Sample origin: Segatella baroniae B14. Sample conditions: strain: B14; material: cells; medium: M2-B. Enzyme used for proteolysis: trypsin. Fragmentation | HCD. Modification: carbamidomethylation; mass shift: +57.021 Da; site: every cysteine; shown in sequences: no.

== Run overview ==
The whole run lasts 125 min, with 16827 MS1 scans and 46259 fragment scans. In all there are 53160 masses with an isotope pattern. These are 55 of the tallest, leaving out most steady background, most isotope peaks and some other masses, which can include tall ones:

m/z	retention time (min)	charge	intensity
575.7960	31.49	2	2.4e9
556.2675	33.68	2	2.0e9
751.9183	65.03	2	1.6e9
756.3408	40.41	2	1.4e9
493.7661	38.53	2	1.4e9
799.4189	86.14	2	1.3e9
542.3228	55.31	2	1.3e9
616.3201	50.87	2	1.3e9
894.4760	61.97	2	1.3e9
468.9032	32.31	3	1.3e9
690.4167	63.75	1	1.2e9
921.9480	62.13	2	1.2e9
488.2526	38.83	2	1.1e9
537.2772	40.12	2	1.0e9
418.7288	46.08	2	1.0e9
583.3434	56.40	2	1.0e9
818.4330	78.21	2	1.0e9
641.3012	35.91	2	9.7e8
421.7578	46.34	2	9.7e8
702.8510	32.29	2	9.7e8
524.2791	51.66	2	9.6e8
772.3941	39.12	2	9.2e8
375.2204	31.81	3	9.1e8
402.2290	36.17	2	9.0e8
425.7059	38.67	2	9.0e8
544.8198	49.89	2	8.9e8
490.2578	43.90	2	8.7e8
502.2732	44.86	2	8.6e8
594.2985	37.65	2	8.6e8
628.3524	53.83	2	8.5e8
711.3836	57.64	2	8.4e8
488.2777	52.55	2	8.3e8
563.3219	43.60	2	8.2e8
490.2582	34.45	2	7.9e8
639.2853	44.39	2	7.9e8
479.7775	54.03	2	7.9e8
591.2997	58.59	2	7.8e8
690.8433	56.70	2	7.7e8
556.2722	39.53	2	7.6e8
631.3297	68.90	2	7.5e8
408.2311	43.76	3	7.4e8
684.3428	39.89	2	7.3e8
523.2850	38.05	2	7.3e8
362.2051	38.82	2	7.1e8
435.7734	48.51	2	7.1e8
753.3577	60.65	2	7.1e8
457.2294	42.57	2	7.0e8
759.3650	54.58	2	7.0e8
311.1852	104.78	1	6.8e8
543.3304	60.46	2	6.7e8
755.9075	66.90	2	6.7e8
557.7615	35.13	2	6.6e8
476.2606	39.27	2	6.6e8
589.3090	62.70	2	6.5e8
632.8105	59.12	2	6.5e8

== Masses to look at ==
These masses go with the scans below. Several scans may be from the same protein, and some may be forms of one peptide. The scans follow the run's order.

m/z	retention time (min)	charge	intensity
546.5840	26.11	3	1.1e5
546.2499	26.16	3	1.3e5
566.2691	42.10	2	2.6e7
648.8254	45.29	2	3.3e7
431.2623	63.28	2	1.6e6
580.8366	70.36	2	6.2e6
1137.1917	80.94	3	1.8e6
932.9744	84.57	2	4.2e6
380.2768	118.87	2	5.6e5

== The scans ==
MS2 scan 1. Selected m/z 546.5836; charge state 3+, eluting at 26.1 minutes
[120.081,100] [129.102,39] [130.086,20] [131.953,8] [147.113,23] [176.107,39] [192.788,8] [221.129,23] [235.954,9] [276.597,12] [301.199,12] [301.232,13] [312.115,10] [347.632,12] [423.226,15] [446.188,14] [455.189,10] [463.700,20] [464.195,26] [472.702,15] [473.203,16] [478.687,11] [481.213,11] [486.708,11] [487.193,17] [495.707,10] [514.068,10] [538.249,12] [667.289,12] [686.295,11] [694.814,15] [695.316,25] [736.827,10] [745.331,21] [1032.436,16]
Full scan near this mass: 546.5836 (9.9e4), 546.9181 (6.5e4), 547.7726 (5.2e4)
Assignment: FTNNKNHNEDFEK at M+1 (99%)
Peak annotations: immonium F at 120.081, y1-H2O at 129.102, y1-NH3 at 130.086, y1 at 147.113, a2 at 221.129, y3 at 423.226, y4 at 538.249, y5 at 667.289, y11-NH3++ at 686.295, y11++ at 694.814, y11++ 13C at 695.316, b12-H2O++ at 736.827, y12++ at 745.331, y8 at 1032.436

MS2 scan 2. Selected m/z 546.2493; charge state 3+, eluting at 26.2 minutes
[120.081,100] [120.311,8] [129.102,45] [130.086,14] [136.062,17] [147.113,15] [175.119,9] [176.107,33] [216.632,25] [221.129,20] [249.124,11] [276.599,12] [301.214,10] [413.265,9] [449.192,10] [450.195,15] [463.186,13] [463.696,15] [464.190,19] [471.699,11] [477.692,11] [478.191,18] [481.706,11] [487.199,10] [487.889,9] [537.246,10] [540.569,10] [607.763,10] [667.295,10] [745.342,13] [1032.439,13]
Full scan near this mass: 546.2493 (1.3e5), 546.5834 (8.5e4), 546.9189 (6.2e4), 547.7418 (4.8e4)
Assignment: FTNNKNHNEDFEK (95%)
Peak annotations: immonium F at 120.081, y1-H2O at 129.102, y1-NH3 at 130.086, y1 at 147.113, a2 at 221.129, b2 at 249.124, b10++ at 607.763, y5 at 667.295, y12++ at 745.342, y8 at 1032.439

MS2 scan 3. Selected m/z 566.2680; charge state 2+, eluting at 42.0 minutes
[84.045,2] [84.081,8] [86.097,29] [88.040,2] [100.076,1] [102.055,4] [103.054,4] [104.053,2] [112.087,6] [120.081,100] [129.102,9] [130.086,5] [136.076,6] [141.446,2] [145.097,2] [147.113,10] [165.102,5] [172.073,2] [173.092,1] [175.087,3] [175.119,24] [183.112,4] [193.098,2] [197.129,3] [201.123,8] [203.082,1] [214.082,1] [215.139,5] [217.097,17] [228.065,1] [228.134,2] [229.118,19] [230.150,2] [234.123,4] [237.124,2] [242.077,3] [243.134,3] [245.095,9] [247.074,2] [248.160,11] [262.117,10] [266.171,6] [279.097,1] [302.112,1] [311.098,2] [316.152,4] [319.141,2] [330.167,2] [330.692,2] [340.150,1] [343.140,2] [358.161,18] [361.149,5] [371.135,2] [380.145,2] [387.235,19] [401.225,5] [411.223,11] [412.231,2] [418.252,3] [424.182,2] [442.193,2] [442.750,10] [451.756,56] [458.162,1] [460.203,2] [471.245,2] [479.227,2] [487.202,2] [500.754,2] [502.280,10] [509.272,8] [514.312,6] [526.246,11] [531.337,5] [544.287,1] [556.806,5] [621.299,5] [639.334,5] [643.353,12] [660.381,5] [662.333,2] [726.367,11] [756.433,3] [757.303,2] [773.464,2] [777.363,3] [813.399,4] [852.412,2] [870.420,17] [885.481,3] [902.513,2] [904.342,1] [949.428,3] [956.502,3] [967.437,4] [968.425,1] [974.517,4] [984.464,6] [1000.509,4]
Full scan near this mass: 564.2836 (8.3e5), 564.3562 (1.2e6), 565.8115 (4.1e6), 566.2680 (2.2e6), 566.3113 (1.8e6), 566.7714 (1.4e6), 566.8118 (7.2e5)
Assignment: FNGSSIDYTK (99%)
Peak annotations: immonium K-NH3 at 84.081, immonium L/I at 86.097, immonium D at 88.040, immonium F at 120.081, y1-H2O at 129.102, y1-NH3 at 130.086, immonium Y at 136.076, y1 at 147.113, y2-H2O at 230.150, a2 at 234.123, b2-NH3 at 245.095, y2 at 248.160, b2 at 262.117, b3-NH3 at 302.112, SID internal at 316.152, b3 at 319.141, DYT internal at 380.145, y3 at 411.223, y4 at 526.246, y5 at 639.334, y6 at 726.367, y7 at 813.399, y8-H2O at 852.412, y8 at 870.420, y9-NH3 at 967.437, y9 at 984.464
Another precursor seems to contribute: LDEIEISRR/2 at m/z 565.81, with y1 at 175.119, b2 at 229.118, b3 at 358.161, y3 at 418.252, b4 at 471.245, y4 at 531.337, y5 at 660.381, y6 at 773.464, b8 at 956.502

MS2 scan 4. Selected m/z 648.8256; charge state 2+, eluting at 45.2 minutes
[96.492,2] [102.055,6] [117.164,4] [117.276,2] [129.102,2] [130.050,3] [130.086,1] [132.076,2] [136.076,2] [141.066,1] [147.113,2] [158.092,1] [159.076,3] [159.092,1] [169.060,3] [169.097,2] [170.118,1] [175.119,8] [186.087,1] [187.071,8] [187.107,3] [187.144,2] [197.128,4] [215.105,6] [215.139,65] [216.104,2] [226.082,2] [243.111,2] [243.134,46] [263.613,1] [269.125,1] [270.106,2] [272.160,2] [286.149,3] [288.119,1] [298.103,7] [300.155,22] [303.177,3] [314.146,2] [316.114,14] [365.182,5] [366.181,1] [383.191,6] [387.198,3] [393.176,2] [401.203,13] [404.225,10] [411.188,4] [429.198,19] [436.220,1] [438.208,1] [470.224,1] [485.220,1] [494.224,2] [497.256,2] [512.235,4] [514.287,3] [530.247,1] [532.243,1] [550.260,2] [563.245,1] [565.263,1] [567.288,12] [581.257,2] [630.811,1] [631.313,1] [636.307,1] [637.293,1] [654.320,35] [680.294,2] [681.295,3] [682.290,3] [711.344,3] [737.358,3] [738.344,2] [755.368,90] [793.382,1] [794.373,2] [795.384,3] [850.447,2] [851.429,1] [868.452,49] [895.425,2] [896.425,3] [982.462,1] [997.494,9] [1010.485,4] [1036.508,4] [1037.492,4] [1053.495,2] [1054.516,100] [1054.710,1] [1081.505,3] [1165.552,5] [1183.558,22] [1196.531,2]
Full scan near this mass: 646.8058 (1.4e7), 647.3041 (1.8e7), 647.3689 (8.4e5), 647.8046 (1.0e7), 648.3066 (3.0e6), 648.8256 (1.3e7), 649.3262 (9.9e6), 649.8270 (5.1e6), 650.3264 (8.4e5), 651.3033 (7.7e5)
Assignment: IEGEITSYTQR (99%)
Peak annotations: immonium E at 102.055, immonium Y at 136.076, y1-NH3 at 158.092, EG-CO internal at 159.076, EG-H2O internal at 169.060, y1 at 175.119, EG internal at 187.071, a2 at 215.139, b2 at 243.134, a3 at 272.160, y2-NH3 at 286.149, EGE-H2O internal at 298.103, b3 at 300.155, y2 at 303.177, EGE internal at 316.114, y3-NH3 at 387.198, YTQ internal at 393.176, a4 at 401.203, y3 at 404.225, b4-H2O at 411.188, b4 at 429.198, y4-NH3 at 550.260, y4 at 567.288, y5-H2O at 636.307, y5-NH3 at 637.293, y5 at 654.320, y6-H2O at 737.358, y6-NH3 at 738.344, y6 at 755.368, y7-H2O at 850.447, y7-NH3 at 851.429, y7 at 868.452, y8 at 997.494, y9-H2O at 1036.508, y9-NH3 at 1037.492, y9 at 1054.516, y10-H2O at 1165.552, y10 at 1183.558

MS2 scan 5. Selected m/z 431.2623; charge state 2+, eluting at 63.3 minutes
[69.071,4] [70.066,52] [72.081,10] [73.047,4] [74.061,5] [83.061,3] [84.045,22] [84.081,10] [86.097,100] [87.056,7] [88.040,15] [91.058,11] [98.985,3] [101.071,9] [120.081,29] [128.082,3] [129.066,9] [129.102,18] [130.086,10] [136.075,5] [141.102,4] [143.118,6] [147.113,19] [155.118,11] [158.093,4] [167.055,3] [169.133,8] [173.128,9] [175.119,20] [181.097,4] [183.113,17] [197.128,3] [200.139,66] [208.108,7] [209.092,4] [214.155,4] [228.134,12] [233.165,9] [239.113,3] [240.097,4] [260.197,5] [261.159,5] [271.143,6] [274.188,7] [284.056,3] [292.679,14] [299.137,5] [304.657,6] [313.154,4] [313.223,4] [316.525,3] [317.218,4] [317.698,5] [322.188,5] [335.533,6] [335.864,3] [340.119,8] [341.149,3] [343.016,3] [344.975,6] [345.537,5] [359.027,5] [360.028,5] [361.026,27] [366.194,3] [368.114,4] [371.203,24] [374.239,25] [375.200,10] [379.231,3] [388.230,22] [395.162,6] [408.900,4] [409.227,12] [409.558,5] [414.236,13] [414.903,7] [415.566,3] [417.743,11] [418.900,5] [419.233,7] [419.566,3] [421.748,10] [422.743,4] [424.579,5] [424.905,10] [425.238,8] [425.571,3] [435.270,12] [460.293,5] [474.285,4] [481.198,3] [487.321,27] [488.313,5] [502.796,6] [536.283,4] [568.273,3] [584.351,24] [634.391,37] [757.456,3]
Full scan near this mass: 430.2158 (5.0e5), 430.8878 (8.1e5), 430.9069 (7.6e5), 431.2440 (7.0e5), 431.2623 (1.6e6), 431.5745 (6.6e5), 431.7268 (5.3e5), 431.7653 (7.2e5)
Assignment: NLFLGGIK (99%)
Peak annotations: immonium K-NH3 at 84.081, immonium L/I at 86.097, a1 at 87.056, immonium F at 120.081, y1-H2O at 129.102, y1-NH3 at 130.086, y1 at 147.113, a2 at 200.139, b2 at 228.134, y2 at 260.197, y3 at 317.218, y6++ at 317.698, y4 at 374.239, b3 at 375.200, y5 at 487.321, y6 at 634.391

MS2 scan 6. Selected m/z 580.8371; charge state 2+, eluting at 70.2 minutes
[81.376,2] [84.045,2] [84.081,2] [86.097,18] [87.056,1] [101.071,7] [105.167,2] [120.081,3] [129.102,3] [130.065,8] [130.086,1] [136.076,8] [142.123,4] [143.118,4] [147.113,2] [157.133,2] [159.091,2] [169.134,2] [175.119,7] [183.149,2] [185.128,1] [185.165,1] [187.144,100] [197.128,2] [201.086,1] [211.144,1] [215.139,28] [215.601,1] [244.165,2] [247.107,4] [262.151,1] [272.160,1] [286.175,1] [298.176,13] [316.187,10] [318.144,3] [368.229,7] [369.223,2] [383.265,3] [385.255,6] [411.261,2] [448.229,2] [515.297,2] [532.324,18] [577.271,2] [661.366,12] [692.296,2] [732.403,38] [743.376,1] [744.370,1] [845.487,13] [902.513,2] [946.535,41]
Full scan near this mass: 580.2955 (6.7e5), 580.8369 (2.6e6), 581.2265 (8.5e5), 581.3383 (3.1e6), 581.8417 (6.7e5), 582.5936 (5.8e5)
Assignment: TITIAEFPIR (99%)
Peak annotations: immonium E-H2O at 84.045, immonium L/I at 86.097, immonium F at 120.081, IA-CO internal at 157.133, y1 at 175.119, PI-CO internal at 183.149, IA internal at 185.128, a2 at 187.144, b2-H2O at 197.128, AE internal at 201.086, PI internal at 211.144, b2 at 215.139, TIA internal at 286.175, b3-H2O at 298.176, b3 at 316.187, y3-NH3 at 368.229, y3 at 385.255, b4-H2O at 411.261, y4-NH3 at 515.297, y4 at 532.324, y5 at 661.366, y6 at 732.403, y7 at 845.487, y8 at 946.535

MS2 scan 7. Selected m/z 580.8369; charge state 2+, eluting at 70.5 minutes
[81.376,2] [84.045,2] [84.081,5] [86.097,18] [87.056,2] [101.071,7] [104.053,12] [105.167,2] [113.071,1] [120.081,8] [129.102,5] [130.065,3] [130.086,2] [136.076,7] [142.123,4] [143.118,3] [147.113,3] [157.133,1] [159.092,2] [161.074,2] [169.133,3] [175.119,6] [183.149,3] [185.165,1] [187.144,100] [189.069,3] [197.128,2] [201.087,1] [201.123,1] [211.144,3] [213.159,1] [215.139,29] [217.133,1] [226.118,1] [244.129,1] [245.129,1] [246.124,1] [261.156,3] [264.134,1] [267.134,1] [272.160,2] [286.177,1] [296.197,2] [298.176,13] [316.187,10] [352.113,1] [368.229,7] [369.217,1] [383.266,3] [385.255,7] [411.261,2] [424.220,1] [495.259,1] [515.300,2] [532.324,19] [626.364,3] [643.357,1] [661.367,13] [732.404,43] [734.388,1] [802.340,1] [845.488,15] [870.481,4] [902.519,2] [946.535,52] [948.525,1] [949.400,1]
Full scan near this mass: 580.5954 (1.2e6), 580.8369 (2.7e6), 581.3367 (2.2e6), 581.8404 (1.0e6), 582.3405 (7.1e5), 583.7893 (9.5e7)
The same precursor as scan 6 and at about the same time. The peaks in common include scan 6's b3, y1, y3, y4, y5, y6, y7 and y8.
Assignment: TITIAEFPIR (99%)
Peak annotations: immonium E-H2O at 84.045, immonium L/I at 86.097, immonium F at 120.081, y1 at 175.119, PI-CO internal at 183.149, a2 at 187.144, b2-H2O at 197.128, AE internal at 201.087, PI internal at 211.144, b2 at 215.139, FP-CO internal at 217.133, FP internal at 245.129, TIA internal at 286.177, b3-H2O at 298.176, b3 at 316.187, y3-NH3 at 368.229, y3 at 385.255, b4-H2O at 411.261, y4-NH3 at 515.300, y4 at 532.324, y5-H2O at 643.357, y5 at 661.367, y6 at 732.404, y7 at 845.488, y8 at 946.535

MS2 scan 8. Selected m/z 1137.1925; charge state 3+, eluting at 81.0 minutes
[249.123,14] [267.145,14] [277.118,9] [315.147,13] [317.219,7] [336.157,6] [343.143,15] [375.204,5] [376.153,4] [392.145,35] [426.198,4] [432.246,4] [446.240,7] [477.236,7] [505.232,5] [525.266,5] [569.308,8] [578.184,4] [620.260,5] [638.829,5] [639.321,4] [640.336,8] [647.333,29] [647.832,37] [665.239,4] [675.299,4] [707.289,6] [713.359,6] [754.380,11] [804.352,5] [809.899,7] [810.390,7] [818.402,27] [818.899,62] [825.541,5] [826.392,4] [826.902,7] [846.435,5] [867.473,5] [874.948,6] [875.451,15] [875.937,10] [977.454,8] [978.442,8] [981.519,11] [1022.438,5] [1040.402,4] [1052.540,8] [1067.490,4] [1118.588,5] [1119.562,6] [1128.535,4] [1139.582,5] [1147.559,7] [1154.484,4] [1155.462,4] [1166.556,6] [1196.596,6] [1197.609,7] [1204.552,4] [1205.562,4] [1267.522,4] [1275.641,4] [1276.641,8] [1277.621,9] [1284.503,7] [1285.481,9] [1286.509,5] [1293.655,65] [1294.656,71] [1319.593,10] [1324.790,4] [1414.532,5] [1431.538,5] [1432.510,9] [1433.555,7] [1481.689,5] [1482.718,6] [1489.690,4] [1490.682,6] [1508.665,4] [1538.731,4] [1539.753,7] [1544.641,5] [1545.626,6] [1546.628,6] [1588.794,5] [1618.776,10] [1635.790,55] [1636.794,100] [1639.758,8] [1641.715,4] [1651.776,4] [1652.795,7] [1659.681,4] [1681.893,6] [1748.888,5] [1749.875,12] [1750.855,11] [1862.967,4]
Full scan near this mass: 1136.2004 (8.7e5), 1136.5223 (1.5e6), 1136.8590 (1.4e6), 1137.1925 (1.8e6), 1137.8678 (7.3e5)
Assignment: none found
Seems to contain ions of: FEDIDSFEDADMLLLPGGM[Oxidation]PGSANLNAHDGLK/3 at m/z 1135.86, with b2 at 277.118, y3 at 317.219, b3 at 392.145, y4 at 432.246, b4 at 505.232, y5 at 569.308, b5 at 620.260, b6 at 707.289, y7 at 754.380, y8 at 867.473, y11 at 1139.582, y12 at 1196.596, y13 at 1293.655, y17 at 1651.776

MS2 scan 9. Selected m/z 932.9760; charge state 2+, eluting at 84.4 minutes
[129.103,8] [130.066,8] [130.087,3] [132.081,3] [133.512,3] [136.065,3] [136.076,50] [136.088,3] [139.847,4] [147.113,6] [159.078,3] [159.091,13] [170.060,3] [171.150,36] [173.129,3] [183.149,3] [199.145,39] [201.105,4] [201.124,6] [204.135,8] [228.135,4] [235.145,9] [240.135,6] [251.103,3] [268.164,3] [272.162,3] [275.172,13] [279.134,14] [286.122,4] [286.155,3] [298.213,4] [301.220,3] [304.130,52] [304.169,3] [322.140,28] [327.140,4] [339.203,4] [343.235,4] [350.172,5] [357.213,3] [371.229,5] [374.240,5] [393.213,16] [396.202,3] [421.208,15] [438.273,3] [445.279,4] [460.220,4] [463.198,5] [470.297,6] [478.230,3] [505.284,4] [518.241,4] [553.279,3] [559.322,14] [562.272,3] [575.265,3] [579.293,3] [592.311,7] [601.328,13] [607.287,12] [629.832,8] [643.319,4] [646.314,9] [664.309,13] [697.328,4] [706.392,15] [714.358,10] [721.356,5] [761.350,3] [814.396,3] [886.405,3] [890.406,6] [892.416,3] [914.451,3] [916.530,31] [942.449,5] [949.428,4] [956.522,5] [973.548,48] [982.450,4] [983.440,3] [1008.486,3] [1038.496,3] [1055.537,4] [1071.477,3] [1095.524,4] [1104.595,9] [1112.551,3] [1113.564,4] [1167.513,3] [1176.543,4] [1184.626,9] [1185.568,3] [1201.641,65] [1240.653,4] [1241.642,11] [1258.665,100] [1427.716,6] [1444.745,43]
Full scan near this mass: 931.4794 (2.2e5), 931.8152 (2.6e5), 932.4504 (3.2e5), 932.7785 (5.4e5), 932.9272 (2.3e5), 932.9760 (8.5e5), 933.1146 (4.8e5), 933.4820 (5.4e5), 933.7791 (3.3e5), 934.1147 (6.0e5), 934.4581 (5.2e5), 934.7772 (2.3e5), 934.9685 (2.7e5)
Assignment: ASYVWGPMGPLFNNALK (95%)
Peak annotations: y1-H2O at 129.103, y1-NH3 at 130.087, immonium Y at 136.076, y1 at 147.113, b2 at 159.078, immonium W at 159.091, SY internal at 251.103, GPL internal at 268.164, GPM internal at 286.122, VW internal at 286.155, b3-H2O at 304.130, b3 at 322.140, SYV internal at 350.172, a4 at 393.213, b4 at 421.208, y4 at 445.279, y5 at 559.322, a5 at 579.293, y11++ at 601.328, b5 at 607.287, y12++ at 629.832, b6 at 664.309, y6 at 706.392, y13-NH3++ at 714.358, b8 at 892.416, y8 at 916.530, b9 at 949.428, y9-NH3 at 956.522, y9 at 973.548, y10 at 1104.595, y11-NH3 at 1184.626, y11 at 1201.641, y12-NH3 at 1241.642, y12 at 1258.665, y13-NH3 at 1427.716, y13 at 1444.745

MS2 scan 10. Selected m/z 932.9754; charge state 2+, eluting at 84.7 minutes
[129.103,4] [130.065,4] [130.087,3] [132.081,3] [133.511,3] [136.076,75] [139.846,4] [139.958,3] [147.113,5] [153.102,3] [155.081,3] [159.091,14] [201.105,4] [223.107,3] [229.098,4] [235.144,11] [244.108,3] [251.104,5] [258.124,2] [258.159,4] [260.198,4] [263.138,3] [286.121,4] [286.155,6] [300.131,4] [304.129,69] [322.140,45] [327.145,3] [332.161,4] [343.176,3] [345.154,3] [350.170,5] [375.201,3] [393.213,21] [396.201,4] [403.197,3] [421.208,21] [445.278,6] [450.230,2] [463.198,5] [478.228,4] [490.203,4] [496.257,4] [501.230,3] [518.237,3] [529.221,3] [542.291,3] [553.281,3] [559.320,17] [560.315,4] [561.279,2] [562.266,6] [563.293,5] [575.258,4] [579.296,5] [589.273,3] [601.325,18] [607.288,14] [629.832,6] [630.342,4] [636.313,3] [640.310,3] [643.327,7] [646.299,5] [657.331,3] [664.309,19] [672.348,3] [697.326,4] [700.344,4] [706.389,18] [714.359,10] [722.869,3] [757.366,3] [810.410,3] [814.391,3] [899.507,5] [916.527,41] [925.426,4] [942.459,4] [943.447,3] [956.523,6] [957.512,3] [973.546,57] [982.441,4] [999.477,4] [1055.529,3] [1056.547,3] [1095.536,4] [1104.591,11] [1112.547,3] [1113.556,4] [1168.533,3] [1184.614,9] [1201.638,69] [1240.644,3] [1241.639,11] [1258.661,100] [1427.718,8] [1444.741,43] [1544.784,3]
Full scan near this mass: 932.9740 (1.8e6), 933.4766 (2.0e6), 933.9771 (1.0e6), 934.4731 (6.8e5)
The same precursor as scan 9 and at about the same time. Recurring here: that scan's y8, y9, y10, y11, y11++, y12, y12++ and y13.
Assignment: ASYVWGPMGPLFNNALK (99%)
Peak annotations: y1-H2O at 129.103, y1-NH3 at 130.087, immonium Y at 136.076, y1 at 147.113, GP internal at 155.081, immonium W at 159.091, SY-CO internal at 223.107, YV-CO internal at 235.144, WG internal at 244.108, SY internal at 251.104, VW-CO internal at 258.159, y2 at 260.198, YV internal at 263.138, GPM internal at 286.121, VW internal at 286.155, NNA internal at 300.131, b3-H2O at 304.129, b3 at 322.140, SYV-H2O internal at 332.161, VWG internal at 343.176, SYV internal at 350.170, LFN internal at 375.201, a4 at 393.213, b4-H2O at 403.197, b4 at 421.208, y4 at 445.278, PMGPL internal at 496.257, y5-NH3 at 542.291, y5 at 559.320, a5 at 579.296, b5-H2O at 589.273, y11++ at 601.325, b5 at 607.288, y12++ at 629.832, a6 at 636.313, PMGPLF internal at 643.327, b6-H2O at 646.299, PLFNNA internal at 657.331, b6 at 664.309, y6 at 706.389, y13-NH3++ at 714.359, y13++ at 722.869, y8-NH3 at 899.507, y8 at 916.527, y9-NH3 at 956.523, y9 at 973.546, y10 at 1104.591, y11-NH3 at 1184.614, y11 at 1201.638, y12-NH3 at 1241.639, y12 at 1258.661, y13-NH3 at 1427.718, y13 at 1444.741

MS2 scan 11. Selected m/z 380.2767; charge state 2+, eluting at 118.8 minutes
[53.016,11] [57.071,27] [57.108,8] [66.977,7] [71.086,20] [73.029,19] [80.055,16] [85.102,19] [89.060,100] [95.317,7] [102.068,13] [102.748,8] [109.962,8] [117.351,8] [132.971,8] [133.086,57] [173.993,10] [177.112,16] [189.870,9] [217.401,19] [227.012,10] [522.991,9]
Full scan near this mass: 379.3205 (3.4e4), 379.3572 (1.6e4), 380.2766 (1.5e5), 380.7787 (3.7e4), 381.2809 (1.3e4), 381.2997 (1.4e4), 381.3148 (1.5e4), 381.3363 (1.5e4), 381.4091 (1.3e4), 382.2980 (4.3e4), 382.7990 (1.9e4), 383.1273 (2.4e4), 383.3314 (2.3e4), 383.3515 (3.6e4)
Assignment: unknown

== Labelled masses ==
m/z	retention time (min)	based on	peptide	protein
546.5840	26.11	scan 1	FTNNKNHNEDFEK at M+1	Lipopolysaccharide-assembly (D8DUY1)
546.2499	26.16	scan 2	FTNNKNHNEDFEK	Lipopolysaccharide-assembly (D8DUY1)
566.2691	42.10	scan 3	FNGSSIDYTK	Lipopolysaccharide-assembly (D8DUY1)
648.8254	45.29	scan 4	IEGEITSYTQR	Lipopolysaccharide-assembly (D8DUY1)
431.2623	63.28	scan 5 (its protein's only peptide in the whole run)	NLFLGGIK	ispF (rests on one peptide)
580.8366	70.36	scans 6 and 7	TITIAEFPIR	Lipopolysaccharide-assembly (D8DUY1)
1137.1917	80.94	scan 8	not assigned	-
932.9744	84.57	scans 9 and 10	ASYVWGPMGPLFNNALK	Lipopolysaccharide-assembly (D8DUY1)
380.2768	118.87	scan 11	not assigned	-

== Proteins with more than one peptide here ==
- Scans 1, 2, 3, 4, 6, 7, 9 and 10: 5 peptides of Lipopolysaccharide-assembly (PBR_1887, D8DUY1, Segatella baroniae). These scans cover residues 5-14, 17-43, 63-73 and 96-108 of its 149 residues.